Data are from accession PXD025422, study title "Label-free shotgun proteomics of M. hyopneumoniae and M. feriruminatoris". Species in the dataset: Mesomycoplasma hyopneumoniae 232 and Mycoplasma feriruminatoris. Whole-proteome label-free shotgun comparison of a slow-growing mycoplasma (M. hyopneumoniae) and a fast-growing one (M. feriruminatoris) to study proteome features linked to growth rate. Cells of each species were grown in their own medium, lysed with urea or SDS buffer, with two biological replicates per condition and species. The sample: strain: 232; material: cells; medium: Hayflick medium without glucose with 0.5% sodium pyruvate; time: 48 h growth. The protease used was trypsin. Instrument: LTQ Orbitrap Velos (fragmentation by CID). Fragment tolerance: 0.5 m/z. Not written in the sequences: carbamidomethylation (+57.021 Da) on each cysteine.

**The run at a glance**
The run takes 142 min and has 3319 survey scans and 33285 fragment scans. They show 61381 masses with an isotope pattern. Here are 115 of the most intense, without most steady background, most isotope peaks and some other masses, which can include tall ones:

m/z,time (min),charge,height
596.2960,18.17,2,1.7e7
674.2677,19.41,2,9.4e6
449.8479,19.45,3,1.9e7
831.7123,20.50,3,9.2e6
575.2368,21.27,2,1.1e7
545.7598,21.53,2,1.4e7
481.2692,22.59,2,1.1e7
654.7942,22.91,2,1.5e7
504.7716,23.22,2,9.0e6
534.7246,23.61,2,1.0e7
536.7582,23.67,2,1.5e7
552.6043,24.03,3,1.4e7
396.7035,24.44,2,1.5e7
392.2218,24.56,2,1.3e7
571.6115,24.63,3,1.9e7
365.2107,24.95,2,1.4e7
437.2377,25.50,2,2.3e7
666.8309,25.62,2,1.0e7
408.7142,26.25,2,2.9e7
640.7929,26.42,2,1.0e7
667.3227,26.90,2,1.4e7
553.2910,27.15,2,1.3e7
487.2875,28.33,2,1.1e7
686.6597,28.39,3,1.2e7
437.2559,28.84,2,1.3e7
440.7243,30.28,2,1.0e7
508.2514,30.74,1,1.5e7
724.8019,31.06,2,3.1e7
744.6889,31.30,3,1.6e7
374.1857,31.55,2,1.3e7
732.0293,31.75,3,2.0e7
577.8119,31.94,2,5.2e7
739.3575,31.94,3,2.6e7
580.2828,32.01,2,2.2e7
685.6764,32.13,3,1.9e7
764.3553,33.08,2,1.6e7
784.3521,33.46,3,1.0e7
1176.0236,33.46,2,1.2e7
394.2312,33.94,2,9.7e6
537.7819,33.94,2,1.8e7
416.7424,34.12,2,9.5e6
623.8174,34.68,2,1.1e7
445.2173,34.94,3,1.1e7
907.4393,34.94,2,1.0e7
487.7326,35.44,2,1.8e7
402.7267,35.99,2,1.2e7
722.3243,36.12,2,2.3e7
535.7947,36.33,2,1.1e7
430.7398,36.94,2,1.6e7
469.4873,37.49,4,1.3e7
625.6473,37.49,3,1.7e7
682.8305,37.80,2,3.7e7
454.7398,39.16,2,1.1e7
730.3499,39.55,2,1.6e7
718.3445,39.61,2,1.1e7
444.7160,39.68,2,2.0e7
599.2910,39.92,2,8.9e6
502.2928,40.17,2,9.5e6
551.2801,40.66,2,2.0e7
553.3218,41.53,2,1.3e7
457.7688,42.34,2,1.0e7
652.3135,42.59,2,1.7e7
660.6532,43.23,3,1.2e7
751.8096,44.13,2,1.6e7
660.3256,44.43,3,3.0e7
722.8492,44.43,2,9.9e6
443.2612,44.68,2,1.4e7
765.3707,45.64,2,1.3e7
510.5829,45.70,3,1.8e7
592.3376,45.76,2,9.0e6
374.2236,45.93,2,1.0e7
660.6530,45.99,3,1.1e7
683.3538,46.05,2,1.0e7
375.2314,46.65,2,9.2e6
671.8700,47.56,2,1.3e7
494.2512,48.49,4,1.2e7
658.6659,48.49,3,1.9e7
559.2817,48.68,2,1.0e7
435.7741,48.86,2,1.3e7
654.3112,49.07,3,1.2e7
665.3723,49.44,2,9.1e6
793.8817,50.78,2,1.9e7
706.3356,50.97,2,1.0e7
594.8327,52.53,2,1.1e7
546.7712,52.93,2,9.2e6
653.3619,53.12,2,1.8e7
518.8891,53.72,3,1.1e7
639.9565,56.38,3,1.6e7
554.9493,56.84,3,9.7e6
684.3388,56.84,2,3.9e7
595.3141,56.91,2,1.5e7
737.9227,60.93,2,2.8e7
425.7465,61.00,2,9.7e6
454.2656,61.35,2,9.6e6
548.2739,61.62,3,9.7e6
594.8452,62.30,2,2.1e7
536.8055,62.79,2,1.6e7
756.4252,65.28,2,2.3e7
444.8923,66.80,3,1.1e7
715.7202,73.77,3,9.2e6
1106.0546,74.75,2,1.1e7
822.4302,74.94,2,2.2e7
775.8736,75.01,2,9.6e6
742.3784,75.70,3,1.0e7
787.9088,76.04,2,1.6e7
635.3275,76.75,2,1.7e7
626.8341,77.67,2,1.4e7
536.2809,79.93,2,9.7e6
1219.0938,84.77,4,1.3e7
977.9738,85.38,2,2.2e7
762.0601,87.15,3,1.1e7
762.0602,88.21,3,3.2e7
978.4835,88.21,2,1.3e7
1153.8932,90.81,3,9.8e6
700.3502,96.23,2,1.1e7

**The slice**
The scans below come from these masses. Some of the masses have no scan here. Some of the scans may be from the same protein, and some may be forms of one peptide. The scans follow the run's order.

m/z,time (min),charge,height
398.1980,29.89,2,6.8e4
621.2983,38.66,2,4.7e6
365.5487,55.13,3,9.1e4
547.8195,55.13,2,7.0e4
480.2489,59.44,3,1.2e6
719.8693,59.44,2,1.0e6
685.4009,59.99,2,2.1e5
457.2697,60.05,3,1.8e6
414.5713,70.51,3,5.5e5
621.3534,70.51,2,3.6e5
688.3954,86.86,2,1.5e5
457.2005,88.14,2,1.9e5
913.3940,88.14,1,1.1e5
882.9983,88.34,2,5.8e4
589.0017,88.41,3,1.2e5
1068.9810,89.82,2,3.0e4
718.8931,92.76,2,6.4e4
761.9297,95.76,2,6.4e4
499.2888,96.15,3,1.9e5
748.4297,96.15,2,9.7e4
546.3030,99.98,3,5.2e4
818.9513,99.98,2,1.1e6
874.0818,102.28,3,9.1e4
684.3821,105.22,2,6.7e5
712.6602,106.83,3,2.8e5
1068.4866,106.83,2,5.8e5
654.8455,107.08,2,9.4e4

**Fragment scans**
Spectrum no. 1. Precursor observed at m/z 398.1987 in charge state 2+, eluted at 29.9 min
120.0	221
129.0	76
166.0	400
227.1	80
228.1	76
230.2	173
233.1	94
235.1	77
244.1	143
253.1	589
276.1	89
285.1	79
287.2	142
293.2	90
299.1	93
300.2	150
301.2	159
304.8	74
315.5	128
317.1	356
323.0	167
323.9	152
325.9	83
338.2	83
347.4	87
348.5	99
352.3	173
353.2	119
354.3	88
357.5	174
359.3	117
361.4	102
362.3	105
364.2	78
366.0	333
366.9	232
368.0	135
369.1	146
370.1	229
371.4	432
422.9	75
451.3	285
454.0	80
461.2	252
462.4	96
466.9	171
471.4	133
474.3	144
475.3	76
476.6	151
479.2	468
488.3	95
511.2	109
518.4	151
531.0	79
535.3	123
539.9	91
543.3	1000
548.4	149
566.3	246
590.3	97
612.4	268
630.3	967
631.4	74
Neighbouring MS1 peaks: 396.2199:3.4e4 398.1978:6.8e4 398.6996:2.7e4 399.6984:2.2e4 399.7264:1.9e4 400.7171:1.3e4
Peak identities:
166.0: y1
253.1: y2
479.2: y4
566.3: y5
230.2: b2
317.1: b3
543.3: b5
630.3: b6
235.1: y2-H2O
364.2: y3-H2O
461.2: y4-H2O
299.1: b3-H2O
300.2: b3-NH3
120.0: Imm-F
631.4: b6 isotope
Leading candidate: KTSPESF, good

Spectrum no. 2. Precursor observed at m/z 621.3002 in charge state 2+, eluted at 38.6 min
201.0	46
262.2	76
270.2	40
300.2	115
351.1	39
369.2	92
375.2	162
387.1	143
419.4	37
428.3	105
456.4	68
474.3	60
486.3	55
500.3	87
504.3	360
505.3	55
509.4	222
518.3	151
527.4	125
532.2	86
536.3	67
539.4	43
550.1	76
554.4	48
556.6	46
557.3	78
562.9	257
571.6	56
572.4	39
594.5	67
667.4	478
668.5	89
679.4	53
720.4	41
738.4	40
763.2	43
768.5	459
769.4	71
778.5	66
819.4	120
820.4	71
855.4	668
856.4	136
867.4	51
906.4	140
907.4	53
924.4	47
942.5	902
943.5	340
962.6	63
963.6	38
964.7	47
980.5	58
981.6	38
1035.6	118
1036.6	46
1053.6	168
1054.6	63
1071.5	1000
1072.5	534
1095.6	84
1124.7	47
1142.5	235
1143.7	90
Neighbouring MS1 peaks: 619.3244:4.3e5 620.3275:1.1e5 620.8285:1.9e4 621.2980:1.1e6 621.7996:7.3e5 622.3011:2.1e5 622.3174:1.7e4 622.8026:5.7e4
Peak identities:
262.2: y2
375.2: y3
504.3: y4
667.4: y5
768.5: y6
855.4: y7
428.3: y7++
942.5: y8
1071.5: y9
536.3: y9++
1142.5: y10
300.2: b3
387.1: b4
474.3: b5
738.4: b7
867.4: b8
980.5: b9
1095.6: b10
486.3: y4-H2O
924.4: y8-H2O
1053.6: y9-H2O
527.4: y9-H2O++
562.9: y10-H2O++
369.2: b4-H2O
456.4: b5-H2O
557.3: b6-H2O
720.4: b7-H2O
962.6: b9-H2O
505.3: y4 isotope
668.5: y5 isotope
769.4: y6 isotope
856.4: y7 isotope
943.5: y8 isotope
963.6: b9-H2O isotope
981.6: b9 isotope
1054.6: y9-H2O isotope
1072.5: y9 isotope
1143.7: y10 isotope
Leading candidate: VAESSTYELDK, firm

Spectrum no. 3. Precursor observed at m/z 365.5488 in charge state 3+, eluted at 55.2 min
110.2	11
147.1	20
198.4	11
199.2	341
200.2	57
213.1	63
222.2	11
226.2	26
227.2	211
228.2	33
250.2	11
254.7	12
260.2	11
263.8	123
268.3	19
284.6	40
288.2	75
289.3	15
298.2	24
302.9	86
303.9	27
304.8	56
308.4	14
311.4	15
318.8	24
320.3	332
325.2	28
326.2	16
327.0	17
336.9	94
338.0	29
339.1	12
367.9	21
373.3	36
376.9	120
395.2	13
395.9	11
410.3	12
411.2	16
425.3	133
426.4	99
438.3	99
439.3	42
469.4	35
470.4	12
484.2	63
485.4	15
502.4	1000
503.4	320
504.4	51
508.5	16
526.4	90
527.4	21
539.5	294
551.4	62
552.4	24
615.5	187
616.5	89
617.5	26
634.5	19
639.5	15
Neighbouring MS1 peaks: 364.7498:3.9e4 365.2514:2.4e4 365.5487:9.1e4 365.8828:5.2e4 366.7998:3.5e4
Peak identities:
288.2: y2
425.3: y3
526.4: y4
263.8: y4++
320.3: y5++
376.9: y6++
226.2: b2-H2O
227.2: b2-NH3
325.2: b3-H2O
438.3: b4-H2O
551.4: b5-H2O
527.4: y4 isotope
Leading candidate: QDVLLTHLR, firm

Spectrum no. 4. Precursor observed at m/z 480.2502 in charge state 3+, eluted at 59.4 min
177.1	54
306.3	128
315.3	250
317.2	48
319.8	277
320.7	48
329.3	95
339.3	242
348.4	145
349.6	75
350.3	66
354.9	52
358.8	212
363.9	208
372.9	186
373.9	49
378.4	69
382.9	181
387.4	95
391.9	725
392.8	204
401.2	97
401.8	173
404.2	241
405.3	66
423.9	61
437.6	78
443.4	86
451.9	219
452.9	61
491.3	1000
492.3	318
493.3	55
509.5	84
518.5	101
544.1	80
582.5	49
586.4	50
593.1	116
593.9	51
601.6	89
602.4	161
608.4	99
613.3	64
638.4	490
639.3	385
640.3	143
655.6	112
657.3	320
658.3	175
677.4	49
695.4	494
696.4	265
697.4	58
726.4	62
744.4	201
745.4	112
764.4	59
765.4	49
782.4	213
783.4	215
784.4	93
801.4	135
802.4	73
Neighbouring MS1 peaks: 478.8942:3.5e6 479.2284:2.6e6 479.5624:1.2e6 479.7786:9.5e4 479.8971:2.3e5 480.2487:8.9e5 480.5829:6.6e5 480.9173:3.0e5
Peak identities:
317.2: y3
404.2: y4
491.3: y5
638.4: y6
319.8: y6++
695.4: y7
348.4: y7++
782.4: y8
391.9: y8++
657.3: b6
329.3: b6++
744.4: b7
372.9: b7++
801.4: b8
401.2: b8++
518.5: b10++
677.4: y7-H2O
764.4: y8-H2O
726.4: b7-H2O
363.9: b7-H2O++
783.4: b8-H2O
509.5: b10-H2O++
405.3: y4 isotope
492.3: y5 isotope
658.3: b6 isotope
696.4: y7 isotope
745.4: b7 isotope
784.4: b8-H2O isotope
802.4: b8 isotope
Leading candidate: AFHTSLSGFSSVAK, firm

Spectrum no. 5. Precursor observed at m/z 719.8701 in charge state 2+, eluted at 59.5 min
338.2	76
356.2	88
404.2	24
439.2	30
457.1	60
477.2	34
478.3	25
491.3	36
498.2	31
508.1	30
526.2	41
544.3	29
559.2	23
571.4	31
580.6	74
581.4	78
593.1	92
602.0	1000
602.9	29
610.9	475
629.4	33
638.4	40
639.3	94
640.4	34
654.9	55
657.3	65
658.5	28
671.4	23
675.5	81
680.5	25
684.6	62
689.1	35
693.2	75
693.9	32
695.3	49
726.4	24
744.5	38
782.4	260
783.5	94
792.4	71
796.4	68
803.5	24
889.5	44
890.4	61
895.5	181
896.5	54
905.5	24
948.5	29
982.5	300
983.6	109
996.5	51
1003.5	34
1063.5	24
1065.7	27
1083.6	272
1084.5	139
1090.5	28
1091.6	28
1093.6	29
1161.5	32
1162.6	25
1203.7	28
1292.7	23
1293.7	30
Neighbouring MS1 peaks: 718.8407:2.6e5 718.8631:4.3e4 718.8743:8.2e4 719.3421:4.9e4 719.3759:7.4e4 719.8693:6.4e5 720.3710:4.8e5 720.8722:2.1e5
The same neutral mass as scan 4, in a different charge state and at about the same time. Shared peaks include scan 4's b6, b7, y4, y5, y6, y7 and y8.
Peak identities:
404.2: y4
491.3: y5
638.4: y6
695.3: y7
782.4: y8
895.5: y9
982.5: y10
1083.6: y11
610.9: y12++
356.2: b3
544.3: b5
657.3: b6
744.5: b7
948.5: b9
1292.7: b13
602.0: y12-H2O++
675.5: y13-H2O++
338.2: b3-H2O
439.2: b4-H2O
526.2: b5-H2O
639.3: b6-H2O
726.4: b7-H2O
629.4: a6
640.4: b6-H2O isotope
783.5: y8 isotope
896.5: y9 isotope
983.6: y10 isotope
1084.5: y11 isotope
Leading candidate: AFHTSLSGFSSVAK, firm

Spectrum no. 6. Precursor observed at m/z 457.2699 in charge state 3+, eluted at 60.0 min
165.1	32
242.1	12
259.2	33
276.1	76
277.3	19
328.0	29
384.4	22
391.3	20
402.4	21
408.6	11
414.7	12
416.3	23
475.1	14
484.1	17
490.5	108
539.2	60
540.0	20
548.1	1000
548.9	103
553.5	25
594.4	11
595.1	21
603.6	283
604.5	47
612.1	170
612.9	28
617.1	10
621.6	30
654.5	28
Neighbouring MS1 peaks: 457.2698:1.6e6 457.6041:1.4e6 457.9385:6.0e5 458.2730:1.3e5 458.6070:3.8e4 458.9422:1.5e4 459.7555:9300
Peak identities:
416.3: y3
553.5: y4
654.5: y5
328.0: y5++
384.4: y6++
490.5: y8++
548.1: y9++
612.1: y10++
276.1: b2
259.2: b2-NH3
Leading candidate: FQDVLLTHLRK, firm

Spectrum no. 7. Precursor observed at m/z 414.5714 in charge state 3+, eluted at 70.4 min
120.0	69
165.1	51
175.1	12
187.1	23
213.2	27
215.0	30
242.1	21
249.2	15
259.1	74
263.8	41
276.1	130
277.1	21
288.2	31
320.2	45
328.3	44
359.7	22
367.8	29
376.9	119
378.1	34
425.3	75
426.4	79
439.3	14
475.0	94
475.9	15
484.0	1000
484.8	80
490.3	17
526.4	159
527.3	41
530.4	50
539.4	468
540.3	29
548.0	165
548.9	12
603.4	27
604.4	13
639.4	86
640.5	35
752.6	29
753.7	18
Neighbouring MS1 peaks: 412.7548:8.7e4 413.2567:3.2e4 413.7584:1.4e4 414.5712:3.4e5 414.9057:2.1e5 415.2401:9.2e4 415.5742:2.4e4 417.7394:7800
Compared with scan 6, the neutral mass is about 128.10 Da lighter. Shared peaks include that scan's b2. Shifted by that mass, divided by the ion's charge: that scan's y3 to 288.2 (y2 here), y4 to 425.3 (y3 here), y5 to 526.4 (y4 here), y5++ to 263.8 (y4++ here), y6++ to 320.2 (y5++ here).
Peak identities:
288.2: y2
425.3: y3
213.2: y3++
526.4: y4
263.8: y4++
639.4: y5
320.2: y5++
752.6: y6
376.9: y6++
426.4: y7++
484.0: y8++
548.0: y9++
276.1: b2
603.4: b5
367.8: y6-H2O++
475.0: y8-H2O++
259.1: b2-NH3
527.3: y4 isotope
604.4: b5 isotope
640.5: y5 isotope
Leading candidate: FQDVLLTHLR, firm

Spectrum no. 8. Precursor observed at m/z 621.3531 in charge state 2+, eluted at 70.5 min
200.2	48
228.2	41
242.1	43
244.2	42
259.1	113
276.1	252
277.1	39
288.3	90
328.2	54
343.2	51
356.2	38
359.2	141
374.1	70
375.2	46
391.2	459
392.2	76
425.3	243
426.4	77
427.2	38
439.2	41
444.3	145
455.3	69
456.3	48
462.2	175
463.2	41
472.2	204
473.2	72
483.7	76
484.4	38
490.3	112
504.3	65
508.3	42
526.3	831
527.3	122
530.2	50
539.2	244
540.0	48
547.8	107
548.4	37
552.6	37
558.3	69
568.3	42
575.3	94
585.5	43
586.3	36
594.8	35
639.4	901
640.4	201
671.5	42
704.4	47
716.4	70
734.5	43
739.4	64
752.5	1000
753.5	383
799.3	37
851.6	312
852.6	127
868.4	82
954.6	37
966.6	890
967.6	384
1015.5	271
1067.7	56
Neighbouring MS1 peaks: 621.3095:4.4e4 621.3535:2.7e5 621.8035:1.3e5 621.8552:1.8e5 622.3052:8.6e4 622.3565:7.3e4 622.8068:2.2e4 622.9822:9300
Same neutral mass as scan 7, in a different charge state and at about the same time. Shared peaks include that scan's b2, y2, y3, y4, y5, y6 and y9++.
Peak identities:
288.3: y2
425.3: y3
526.3: y4
639.4: y5
752.5: y6
851.6: y7
966.6: y8
547.8: y9++
276.1: b2
391.2: b3
490.3: b4
716.4: b6
954.6: b8
1067.7: b9
508.3: y4-H2O
734.5: y6-H2O
259.1: b2-NH3
374.1: b3-NH3
472.2: b4-H2O
462.2: a4
392.2: b3 isotope
527.3: y4 isotope
640.4: y5 isotope
753.5: y6 isotope
852.6: y7 isotope
967.6: y8 isotope
Leading candidate: FQDVLLTHLR, firm

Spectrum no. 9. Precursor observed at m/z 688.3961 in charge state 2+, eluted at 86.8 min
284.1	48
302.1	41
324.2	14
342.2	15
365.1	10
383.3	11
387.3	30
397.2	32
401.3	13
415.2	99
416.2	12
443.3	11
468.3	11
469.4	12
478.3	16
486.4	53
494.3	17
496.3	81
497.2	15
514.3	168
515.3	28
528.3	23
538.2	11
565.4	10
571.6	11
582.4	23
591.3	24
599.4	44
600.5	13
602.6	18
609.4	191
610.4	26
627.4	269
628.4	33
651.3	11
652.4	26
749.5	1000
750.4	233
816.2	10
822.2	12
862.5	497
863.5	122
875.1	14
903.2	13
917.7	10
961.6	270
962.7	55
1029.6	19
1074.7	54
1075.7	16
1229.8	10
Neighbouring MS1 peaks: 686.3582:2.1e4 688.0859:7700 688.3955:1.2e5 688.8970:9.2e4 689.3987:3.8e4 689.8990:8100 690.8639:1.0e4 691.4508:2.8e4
Peak identities:
494.3: y4
565.4: y5
652.4: y6
749.5: y7
862.5: y8
961.6: y9
1074.7: y10
302.1: b3
415.2: b4
514.3: b5
627.4: b6
1029.6: b10
284.1: b3-H2O
397.2: b4-H2O
496.3: b5-H2O
609.4: b6-H2O
387.3: a4
486.4: a5
599.4: a6
416.2: b4 isotope
497.2: b5-H2O isotope
515.3: b5 isotope
610.4: b6-H2O isotope
628.4: b6 isotope
750.4: y7 isotope
863.5: y8 isotope
962.7: y9 isotope
1075.7: y10 isotope
Leading candidate: ATEIVLPSAFSIK, firm

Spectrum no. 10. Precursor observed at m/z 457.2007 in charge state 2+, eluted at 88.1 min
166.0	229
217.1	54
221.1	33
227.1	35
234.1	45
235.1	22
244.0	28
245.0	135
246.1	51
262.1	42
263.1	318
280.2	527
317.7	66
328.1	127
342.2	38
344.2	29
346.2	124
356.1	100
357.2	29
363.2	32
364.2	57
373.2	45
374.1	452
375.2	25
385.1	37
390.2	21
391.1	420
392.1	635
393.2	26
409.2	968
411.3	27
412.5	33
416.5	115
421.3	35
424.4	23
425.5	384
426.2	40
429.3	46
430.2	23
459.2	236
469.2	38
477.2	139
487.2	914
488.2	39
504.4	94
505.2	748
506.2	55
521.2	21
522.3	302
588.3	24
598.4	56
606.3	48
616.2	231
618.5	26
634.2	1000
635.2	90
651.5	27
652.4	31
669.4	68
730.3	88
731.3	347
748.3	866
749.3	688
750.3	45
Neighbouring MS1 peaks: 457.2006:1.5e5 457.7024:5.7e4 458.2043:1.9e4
Peak identities:
166.0: y1
280.2: y2
409.2: y3
522.3: y4
669.4: y5
245.0: b2
392.1: b3
505.2: b4
634.2: b5
748.3: b6
262.1: y2-H2O
227.1: b2-H2O
374.1: b3-H2O
487.2: b4-H2O
616.2: b5-H2O
730.3: b6-H2O
731.3: b6-NH3
217.1: a2
364.2: a3
477.2: a4
375.2: b3-H2O isotope
393.2: b3 isotope
488.2: b4-H2O isotope
506.2: b4 isotope
635.2: b5 isotope
Leading candidate: EDFIENF, firm

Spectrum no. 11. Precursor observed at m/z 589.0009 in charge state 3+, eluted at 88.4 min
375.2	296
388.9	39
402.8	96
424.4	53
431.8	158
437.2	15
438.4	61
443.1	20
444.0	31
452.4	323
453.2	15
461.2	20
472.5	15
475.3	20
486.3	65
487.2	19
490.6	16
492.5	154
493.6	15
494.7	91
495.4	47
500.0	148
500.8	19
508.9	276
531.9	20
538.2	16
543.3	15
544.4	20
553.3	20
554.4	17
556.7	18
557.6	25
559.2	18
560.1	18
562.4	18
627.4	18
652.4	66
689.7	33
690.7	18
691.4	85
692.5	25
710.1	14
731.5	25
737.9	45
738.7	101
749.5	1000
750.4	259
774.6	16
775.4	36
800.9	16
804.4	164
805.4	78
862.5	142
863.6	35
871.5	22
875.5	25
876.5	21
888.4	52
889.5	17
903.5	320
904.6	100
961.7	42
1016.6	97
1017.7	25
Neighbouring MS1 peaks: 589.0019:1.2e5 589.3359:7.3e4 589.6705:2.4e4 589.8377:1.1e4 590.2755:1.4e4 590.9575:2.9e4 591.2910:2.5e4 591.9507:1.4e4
Against scan 9, the neutral mass is about 389.20 Da heavier. Recurring here: scan 9's y6, y7, y8 and y9. Moved by the same mass: scan 9's b3 to 691.4 (b6 here), b4 to 804.4 (b7 here), b5 to 903.5 (b8 here), b6 to 1016.6 (b9 here).
Peak identities:
652.4: y6
749.5: y7
375.2: y7++
862.5: y8
431.8: y8++
961.7: y9
691.4: b6
804.4: b7
402.8: b7++
903.5: b8
452.4: b8++
1016.6: b9
508.9: b9++
557.6: b10++
500.0: b9-H2O++
692.5: b6 isotope
750.4: y7 isotope
805.4: b7 isotope
863.6: y8 isotope
904.6: b8 isotope
1017.7: b9 isotope
Leading candidate: KNFATEIVLPSAFSIK, firm

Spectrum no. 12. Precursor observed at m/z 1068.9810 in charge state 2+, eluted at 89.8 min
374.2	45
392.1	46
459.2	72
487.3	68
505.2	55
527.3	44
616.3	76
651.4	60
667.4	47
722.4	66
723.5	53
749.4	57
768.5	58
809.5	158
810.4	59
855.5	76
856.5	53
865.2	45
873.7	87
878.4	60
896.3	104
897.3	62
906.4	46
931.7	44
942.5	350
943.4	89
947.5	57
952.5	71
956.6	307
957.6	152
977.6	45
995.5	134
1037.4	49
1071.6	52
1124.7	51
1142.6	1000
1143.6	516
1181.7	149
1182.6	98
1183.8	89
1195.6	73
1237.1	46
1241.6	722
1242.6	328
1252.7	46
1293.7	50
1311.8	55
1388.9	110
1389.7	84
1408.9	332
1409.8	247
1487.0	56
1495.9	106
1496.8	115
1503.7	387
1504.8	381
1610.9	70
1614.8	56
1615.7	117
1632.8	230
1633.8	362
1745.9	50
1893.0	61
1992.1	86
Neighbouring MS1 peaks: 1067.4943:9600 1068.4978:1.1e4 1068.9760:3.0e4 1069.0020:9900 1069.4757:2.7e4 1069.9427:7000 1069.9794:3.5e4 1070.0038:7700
Compared with scan 2, the neutral mass is about 895.36 Da heavier. Recurring here: that scan's y5, y6, y7, y8, y9 and y10. Shifted by that mass: scan 2's b3 to 1195.6 (b10 here), b7 to 1633.8 (b14 here).
Peak identities:
667.4: y5
768.5: y6
855.5: y7
942.5: y8
1071.6: y9
1142.6: y10
1241.6: y11
1388.9: y12
1503.7: y13
1632.8: y14
1745.9: y15
873.7: y15++
1893.0: y16
392.1: b3
505.2: b4
749.4: b6
896.3: b7
995.5: b8
1195.6: b10
1633.8: b14
527.3: y9-H2O++
1124.7: y10-H2O
1614.8: y14-H2O
374.2: b3-H2O
616.3: b5-H2O
878.4: b7-H2O
977.6: b8-H2O
1615.7: b14-H2O or y14-NH3
856.5: y7 isotope
897.3: b7 isotope
943.4: y8 isotope
1143.6: y10 isotope
1242.6: y11 isotope
1389.7: y12 isotope
1504.8: y13 isotope
Leading candidate: EDFIEN(deam)FVAESSTYELDK, firm

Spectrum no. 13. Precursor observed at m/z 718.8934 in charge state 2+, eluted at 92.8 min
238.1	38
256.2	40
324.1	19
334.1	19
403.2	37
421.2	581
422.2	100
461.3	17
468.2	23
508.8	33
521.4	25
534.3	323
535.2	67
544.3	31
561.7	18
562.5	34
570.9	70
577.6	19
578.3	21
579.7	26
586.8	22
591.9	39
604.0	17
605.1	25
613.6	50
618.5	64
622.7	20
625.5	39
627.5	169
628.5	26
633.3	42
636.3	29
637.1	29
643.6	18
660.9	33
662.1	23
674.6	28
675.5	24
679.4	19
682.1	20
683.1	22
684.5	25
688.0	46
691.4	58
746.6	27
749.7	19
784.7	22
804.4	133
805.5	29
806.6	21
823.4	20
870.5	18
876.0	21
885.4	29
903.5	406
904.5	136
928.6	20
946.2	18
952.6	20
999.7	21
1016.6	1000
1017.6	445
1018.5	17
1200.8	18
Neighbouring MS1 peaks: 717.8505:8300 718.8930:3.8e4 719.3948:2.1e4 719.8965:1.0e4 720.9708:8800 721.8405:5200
Compared with scan 11, the neutral mass is about 328.21 Da lighter. The peaks in common include scan 11's b6, b7, b8 and b9. Moved by the same mass: scan 11's y6 to 324.1 (y3 here), y7 to 421.2 (y4 here), y8 to 534.3 (y5 here), y9 to 633.3 (y6 here).
Peak identities:
324.1: y3
421.2: y4
534.3: y5
633.3: y6
461.3: b4
691.4: b6
804.4: b7
903.5: b8
1016.6: b9
403.2: y4-H2O
544.3: b5-H2O
885.4: b8-H2O
627.5: b12-H2O++
422.2: y4 isotope
535.2: y5 isotope
805.5: b7 isotope
904.5: b8 isotope
1017.6: b9 isotope
Leading candidate: KNFATEIVLPSAF, firm

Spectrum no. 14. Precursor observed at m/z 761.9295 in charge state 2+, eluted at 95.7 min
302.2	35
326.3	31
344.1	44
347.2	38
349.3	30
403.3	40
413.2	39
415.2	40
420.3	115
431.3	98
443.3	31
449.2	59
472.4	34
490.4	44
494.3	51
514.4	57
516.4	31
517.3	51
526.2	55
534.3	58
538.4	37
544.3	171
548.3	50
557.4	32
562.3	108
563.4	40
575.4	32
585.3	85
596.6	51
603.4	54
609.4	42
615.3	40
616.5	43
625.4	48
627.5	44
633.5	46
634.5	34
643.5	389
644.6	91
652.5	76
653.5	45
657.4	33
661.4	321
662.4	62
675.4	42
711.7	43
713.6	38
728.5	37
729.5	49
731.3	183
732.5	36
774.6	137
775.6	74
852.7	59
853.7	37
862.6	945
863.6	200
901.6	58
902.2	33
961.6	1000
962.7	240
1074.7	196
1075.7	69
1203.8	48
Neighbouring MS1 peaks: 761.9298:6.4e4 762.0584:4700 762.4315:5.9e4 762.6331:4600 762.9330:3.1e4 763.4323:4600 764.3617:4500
Relative to scan 9, the neutral mass is about 147.07 Da heavier. Shared peaks include scan 9's y4, y6, y8, y9 and y10. Moved by the same mass: scan 9's b3 to 449.2 (b4 here), b4 to 562.3 (b5 here), b5 to 661.4 (b6 here), b6 to 774.6 (b7 here).
Peak identities:
347.2: y3
494.3: y4
652.5: y6
862.6: y8
961.6: y9
1074.7: y10
1203.8: y11
449.2: b4
562.3: b5
661.4: b6
774.6: b7
548.3: y5-NH3
302.2: b3-H2O
431.3: b4-H2O
544.3: b5-H2O
643.5: b6-H2O
534.3: a5
633.5: a6
563.4: b5 isotope
644.6: b6-H2O isotope
662.4: b6 isotope
775.6: b7 isotope
863.6: y8 isotope
962.7: y9 isotope
1075.7: y10 isotope
Leading candidate: FATEIVLPSAFSIK, firm

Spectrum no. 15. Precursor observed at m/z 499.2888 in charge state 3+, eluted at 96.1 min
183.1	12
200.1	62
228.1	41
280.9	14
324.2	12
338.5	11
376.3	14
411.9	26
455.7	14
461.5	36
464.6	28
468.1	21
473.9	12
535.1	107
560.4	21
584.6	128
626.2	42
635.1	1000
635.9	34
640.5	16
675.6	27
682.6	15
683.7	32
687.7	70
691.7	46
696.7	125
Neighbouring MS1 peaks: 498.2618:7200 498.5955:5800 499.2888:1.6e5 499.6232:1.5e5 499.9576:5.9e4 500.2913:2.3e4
Peak identities:
560.4: y5
535.1: y9++
584.6: y10++
635.1: y11++
691.7: y12++
228.1: b2
200.1: a2
Leading candidate: NLTVFVFDAITKK, firm

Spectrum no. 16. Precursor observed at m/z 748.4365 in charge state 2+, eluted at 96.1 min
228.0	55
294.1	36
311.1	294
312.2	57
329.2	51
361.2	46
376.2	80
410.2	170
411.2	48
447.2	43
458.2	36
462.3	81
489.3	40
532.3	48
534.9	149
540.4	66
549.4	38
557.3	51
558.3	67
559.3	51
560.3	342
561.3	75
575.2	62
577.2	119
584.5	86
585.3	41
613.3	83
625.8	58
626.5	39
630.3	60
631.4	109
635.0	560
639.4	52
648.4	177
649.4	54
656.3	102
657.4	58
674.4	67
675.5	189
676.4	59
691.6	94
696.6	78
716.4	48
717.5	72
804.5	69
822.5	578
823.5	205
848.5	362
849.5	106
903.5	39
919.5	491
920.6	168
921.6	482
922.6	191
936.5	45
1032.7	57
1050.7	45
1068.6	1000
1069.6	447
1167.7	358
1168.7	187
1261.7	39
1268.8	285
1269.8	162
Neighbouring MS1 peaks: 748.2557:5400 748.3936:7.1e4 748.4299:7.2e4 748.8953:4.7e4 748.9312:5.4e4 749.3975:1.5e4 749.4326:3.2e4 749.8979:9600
Same neutral mass as scan 15, in a different charge state and at about the same time. Shared peaks include that scan's b2, y5, y9++, y10++, y11++ and y12++.
Peak identities:
376.2: y3
489.3: y4
560.3: y5
675.5: y6
822.5: y7
921.6: y8
1068.6: y9
534.9: y9++
1167.7: y10
584.5: y10++
1268.8: y11
635.0: y11++
691.6: y12++
228.0: b2
329.2: b3
674.4: b6
936.5: b8
903.5: y8-H2O
1050.7: y9-H2O
311.1: b3-H2O
410.2: b4-H2O
557.3: b5-H2O
558.3: b5-NH3
656.3: b6-H2O
919.5: b8-NH3
561.3: y5 isotope
676.4: y6 isotope
823.5: y7 isotope
920.6: b8-NH3 isotope
922.6: y8 isotope
1069.6: y9 isotope
1168.7: y10 isotope
1269.8: y11 isotope
Leading candidate: NLTVFVFDAITKK, good

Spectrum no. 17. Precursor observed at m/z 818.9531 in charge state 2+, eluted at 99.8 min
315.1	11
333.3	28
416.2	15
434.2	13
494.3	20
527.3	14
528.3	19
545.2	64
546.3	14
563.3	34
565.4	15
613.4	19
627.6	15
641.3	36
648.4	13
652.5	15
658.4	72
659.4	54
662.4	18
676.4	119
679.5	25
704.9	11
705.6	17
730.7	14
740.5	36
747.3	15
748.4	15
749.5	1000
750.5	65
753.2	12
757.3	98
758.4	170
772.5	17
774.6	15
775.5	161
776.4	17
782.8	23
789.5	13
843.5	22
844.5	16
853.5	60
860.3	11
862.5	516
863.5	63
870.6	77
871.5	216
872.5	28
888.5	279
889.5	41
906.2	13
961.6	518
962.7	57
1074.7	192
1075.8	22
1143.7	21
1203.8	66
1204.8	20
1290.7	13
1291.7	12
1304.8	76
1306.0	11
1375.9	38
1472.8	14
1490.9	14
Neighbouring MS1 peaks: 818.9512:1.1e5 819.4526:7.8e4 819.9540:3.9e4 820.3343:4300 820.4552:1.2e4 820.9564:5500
Relative to scan 14, this peptide measures about 114.05 Da heavier. Shared peaks include that scan's y8, y9, y10 and y11. Moved by the same mass: scan 14's b4 to 563.3 (b5 here), b5 to 676.4 (b6 here), b6 to 775.5 (b7 here), b7 to 888.5 (b8 here).
Peak identities:
565.4: y5
749.5: y7
862.5: y8
961.6: y9
1074.7: y10
1203.8: y11
1304.8: y12
1375.9: y13
333.3: b3
563.3: b5
676.4: b6
775.5: b7
888.5: b8
1143.7: b11
1290.7: b12
679.5: y13-H2O++
545.2: b5-H2O
658.4: b6-H2O
758.4: b7-NH3
870.6: b8-H2O
871.5: b8-NH3
750.5: y7 isotope
776.4: b7 isotope
863.5: y8 isotope
872.5: b8-NH3 isotope
889.5: b8 isotope
962.7: y9 isotope
1075.8: y10 isotope
1204.8: y11 isotope
1291.7: b12 isotope
1306.0: y12 isotope
Leading candidate: NFATEIVLPSAFSIK, firm

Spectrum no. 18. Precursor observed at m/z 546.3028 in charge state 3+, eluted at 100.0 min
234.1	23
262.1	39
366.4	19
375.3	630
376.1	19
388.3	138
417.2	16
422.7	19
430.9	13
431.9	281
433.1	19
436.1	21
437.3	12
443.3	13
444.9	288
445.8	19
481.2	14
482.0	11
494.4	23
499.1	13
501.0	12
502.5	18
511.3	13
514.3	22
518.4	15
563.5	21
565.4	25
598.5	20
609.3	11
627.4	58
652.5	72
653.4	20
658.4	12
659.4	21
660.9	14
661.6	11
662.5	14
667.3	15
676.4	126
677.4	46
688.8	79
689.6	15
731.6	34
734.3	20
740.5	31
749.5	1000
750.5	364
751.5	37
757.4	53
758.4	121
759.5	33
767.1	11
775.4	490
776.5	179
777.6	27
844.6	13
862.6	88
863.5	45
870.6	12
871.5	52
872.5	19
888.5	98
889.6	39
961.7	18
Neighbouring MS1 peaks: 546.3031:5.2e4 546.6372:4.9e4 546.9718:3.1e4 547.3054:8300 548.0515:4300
The same neutral mass as scan 17, at another charge and at about the same time. The peaks in common include scan 17's b6, b7, b8, y5, y7 and y8.
Peak identities:
494.4: y4
565.4: y5
652.5: y6
749.5: y7
375.3: y7++
862.6: y8
431.9: y8++
262.1: b2
676.4: b6
775.4: b7
388.3: b7++
888.5: b8
444.9: b8++
659.4: b6-NH3
757.4: b7-H2O
758.4: b7-NH3
871.5: b8-NH3
234.1: a2
653.4: y6 isotope
677.4: b6 isotope
750.5: y7 isotope
759.5: b7-NH3 isotope
776.5: b7 isotope
863.5: y8 isotope
872.5: b8-NH3 isotope
889.6: b8 isotope
Leading candidate: NFATEIVLPSAFSIK, firm

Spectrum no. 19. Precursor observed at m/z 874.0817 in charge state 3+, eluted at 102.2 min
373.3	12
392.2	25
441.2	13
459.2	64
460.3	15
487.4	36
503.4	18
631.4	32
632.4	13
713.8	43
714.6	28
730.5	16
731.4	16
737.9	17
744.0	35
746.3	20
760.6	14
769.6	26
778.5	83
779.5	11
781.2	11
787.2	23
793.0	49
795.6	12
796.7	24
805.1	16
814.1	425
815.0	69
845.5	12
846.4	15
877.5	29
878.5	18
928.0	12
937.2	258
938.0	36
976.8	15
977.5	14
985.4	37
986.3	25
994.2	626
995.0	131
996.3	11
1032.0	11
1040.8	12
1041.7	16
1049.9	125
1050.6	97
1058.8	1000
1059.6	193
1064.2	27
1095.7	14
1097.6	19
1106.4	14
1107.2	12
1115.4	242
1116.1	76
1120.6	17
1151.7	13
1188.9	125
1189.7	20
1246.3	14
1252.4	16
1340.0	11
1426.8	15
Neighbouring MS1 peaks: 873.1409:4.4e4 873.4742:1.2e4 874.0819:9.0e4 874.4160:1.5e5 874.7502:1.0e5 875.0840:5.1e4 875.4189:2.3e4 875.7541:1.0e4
Peak identities:
631.4: y5
746.3: y6
713.8: y12++
778.5: y13++
814.1: y14++
937.2: y16++
994.2: y17++
1058.8: y18++
1115.4: y19++
744.0: y19+++
1188.9: y20++
793.0: y20+++
392.2: b3
938.0: b16++
769.6: y13-H2O++
1050.6: b18-H2O++
1049.9: y18-H2O++ or y18-NH3++
632.4: y5 isotope
Leading candidate: EDFIENFVAESSTYELDKDQLK, firm

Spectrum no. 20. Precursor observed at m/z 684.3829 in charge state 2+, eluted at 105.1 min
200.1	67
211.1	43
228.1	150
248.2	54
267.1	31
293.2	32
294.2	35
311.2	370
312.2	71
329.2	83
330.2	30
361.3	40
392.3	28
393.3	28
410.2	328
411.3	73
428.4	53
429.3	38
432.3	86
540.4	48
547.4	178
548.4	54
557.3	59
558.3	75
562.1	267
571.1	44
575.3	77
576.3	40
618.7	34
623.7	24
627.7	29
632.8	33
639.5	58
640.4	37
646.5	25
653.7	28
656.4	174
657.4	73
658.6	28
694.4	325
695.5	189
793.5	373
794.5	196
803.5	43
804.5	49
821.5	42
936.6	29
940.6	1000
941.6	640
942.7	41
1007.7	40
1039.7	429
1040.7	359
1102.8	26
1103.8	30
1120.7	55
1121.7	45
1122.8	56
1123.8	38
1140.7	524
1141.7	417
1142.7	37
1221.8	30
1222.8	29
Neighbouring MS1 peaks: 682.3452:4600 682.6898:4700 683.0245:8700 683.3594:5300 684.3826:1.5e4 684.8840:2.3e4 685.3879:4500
Compared with scan 16, the neutral mass is about 128.11 Da lighter. The peaks in common include that scan's b2, b3 and b8. Moved by the same mass: that scan's y3 to 248.2 (y2 here), y4 to 361.3 (y3 here), y5 to 432.3 (y4 here), y6 to 547.4 (y5 here), y7 to 694.4 (y6 here).
Peak identities:
248.2: y2
361.3: y3
432.3: y4
547.4: y5
694.4: y6
793.5: y7
940.6: y8
1039.7: y9
1140.7: y10
228.1: b2
329.2: b3
428.4: b4
575.3: b5
821.5: b7
936.6: b8
1007.7: b9
1120.7: b10
1221.8: b11
1122.8: y10-H2O
562.1: y10-H2O++
211.1: b2-NH3
311.2: b3-H2O
410.2: b4-H2O
558.3: b5-NH3
656.4: b6-H2O
803.5: b7-H2O
804.5: b7-NH3
200.1: a2
646.5: a6
548.4: y5 isotope
695.5: y6 isotope
794.5: y7 isotope
941.6: y8 isotope
1040.7: y9 isotope
1121.7: b10 isotope
1123.8: y10-H2O isotope
1141.7: y10 isotope
1222.8: b11 isotope
Leading candidate: NLTVFVFDAITK, firm

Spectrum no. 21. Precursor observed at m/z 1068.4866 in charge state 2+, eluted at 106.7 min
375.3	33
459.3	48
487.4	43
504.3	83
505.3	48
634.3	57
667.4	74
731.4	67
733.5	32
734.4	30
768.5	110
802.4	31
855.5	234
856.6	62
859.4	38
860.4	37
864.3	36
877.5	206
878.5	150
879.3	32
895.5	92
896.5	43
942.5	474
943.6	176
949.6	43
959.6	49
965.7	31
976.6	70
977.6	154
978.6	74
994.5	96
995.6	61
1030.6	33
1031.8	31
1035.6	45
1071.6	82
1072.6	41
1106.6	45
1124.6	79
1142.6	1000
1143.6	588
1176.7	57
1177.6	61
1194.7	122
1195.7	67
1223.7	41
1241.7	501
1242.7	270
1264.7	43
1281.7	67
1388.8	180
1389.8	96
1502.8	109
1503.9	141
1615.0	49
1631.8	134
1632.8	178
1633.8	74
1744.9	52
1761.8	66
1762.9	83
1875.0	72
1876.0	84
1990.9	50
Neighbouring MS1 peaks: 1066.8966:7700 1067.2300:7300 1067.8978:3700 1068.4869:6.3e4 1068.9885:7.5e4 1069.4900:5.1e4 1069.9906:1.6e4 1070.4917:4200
Relative to scan 12, this peptide measures about 0.99 Da lighter. Shared peaks include scan 12's y5, y6, y7, y8, y9, y10, y11 and y12.
Peak identities:
504.3: y4
667.4: y5
768.5: y6
855.5: y7
942.5: y8
1071.6: y9
1142.6: y10
1241.7: y11
1388.8: y12
1502.8: y13
1631.8: y14
1744.9: y15
505.3: b4
634.3: b5
895.5: b7
994.5: b8
1194.7: b10
1281.7: b11
1632.8: b14
1761.8: b15
1124.6: y10-H2O
1223.7: y11-H2O
731.4: b6-NH3
877.5: b7-H2O
976.6: b8-H2O
977.6: b8-NH3
1176.7: b10-H2O
1177.6: b10-NH3
1264.7: b11-NH3
856.6: y7 isotope
896.5: b7 isotope
943.6: y8 isotope
978.6: b8-NH3 isotope
995.6: b8 isotope
1072.6: y9 isotope
1143.6: y10 isotope
1195.7: b10 isotope
1242.7: y11 isotope
1389.8: y12 isotope
1633.8: b14 isotope
1762.9: b15 isotope
Leading candidate: EDFIENFVAESSTYELDK, firm

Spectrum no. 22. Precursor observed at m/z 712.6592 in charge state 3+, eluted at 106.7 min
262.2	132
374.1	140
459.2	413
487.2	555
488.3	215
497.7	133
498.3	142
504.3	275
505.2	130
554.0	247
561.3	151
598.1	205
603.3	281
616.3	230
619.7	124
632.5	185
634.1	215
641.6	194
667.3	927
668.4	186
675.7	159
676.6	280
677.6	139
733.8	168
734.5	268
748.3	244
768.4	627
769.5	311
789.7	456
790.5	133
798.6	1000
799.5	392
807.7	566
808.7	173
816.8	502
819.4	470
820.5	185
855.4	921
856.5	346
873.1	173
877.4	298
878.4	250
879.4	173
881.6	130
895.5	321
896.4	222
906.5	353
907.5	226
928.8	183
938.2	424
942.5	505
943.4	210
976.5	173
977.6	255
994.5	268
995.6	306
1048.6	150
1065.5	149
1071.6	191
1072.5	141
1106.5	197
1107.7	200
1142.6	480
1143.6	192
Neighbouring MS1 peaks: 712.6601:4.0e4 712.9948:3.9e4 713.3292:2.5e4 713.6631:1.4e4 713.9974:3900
The same neutral mass as scan 21, in a different charge state and at about the same time. Shared peaks include that scan's b8, y4, y5, y6, y7, y8, y9 and y10.
Peak identities:
262.2: y2
504.3: y4
667.3: y5
768.4: y6
855.4: y7
942.5: y8
1071.6: y9
1142.6: y10
873.1: y15++
748.3: b6
895.5: b7
994.5: b8
1065.5: b9
598.1: b10++
641.6: b11++
881.6: b15++
938.2: b16++
995.6: b17++
374.1: b3-H2O
877.4: b7-H2O
976.5: b8-H2O
632.5: b11-H2O++
487.2: b4-H2O or y4-NH3
816.8: b14++ or y14++
668.4: y5 isotope
769.5: y6 isotope
856.5: y7 isotope
896.4: b7 isotope
943.4: y8 isotope
1072.5: y9 isotope
1143.6: y10 isotope
Leading candidate: EDFIENFVAESSTYELDK, firm

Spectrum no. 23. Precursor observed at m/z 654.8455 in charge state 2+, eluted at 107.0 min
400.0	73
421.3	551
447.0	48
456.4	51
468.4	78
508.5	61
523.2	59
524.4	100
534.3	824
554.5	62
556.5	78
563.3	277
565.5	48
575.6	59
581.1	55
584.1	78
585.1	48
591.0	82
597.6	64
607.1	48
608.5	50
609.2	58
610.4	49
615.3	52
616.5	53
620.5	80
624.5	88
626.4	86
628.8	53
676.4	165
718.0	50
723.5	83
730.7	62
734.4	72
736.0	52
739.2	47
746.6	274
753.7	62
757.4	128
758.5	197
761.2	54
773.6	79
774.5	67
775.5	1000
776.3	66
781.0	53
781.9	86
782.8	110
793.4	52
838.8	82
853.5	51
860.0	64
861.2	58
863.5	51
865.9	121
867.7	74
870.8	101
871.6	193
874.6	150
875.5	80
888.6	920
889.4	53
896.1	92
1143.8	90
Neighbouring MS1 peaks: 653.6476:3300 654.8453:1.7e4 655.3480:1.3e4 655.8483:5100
Against scan 13, the neutral mass is about 128.10 Da lighter. The peaks in common include scan 13's y4 and y5. Moved by the same mass: scan 13's b6 to 563.3 (b5 here), b7 to 676.4 (b6 here), b8 to 775.5 (b7 here), b9 to 888.6 (b8 here).
Peak identities:
421.3: y4
534.3: y5
746.6: y7
563.3: b5
676.4: b6
775.5: b7
888.6: b8
1143.8: b11
757.4: b7-H2O
758.5: b7-NH3
776.3: b7 isotope
889.4: b8 isotope
Leading candidate: NFATEIVLPSAF, firm

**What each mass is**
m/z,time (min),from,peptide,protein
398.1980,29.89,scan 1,KTSPESF,p110
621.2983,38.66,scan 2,VAESSTYELDK,p110
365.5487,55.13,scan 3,QDVLLTHLR,p110
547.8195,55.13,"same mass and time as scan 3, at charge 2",QDVLLTHLR,p110
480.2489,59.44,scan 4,AFHTSLSGFSSVAK,p110
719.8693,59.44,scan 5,AFHTSLSGFSSVAK,p110
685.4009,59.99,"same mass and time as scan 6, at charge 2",FQDVLLTHLRK,p110
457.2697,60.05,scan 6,FQDVLLTHLRK,p110
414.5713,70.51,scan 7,FQDVLLTHLR,p110
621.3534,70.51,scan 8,FQDVLLTHLR,p110
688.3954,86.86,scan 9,ATEIVLPSAFSIK,p110
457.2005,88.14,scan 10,EDFIENF,p110
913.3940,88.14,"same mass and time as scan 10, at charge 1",EDFIENF,p110
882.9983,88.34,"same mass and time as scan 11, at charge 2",KNFATEIVLPSAFSIK,p110
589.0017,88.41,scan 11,KNFATEIVLPSAFSIK,p110
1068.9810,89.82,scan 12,EDFIEN(deam)FVAESSTYELDK,p110
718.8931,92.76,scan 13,KNFATEIVLPSAF,p110
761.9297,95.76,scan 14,FATEIVLPSAFSIK,p110
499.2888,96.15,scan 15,NLTVFVFDAITKK,p110
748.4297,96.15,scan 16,NLTVFVFDAITKK,p110
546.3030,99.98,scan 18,NFATEIVLPSAFSIK,p110
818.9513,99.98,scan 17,NFATEIVLPSAFSIK,p110
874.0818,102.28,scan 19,EDFIENFVAESSTYELDKDQLK,p110
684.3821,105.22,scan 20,NLTVFVFDAITK,p110
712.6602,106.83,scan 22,EDFIENFVAESSTYELDK,p110
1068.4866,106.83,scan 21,EDFIENFVAESSTYELDK,p110
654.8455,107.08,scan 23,NFATEIVLPSAF,p110

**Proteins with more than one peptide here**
- Scans 1, 2, 3, 4, 5, 6, 7, 8, 9, 10, 11, 12, 13, 14, 15, 16, 17, 18, 19, 20, 21, 22 and 23: 17 peptides of P110 membrane protein (p110, Q600G1, Mesomycoplasma hyopneumoniae). These scans cover residues 129-141 and 147-215 of its 1410 residues.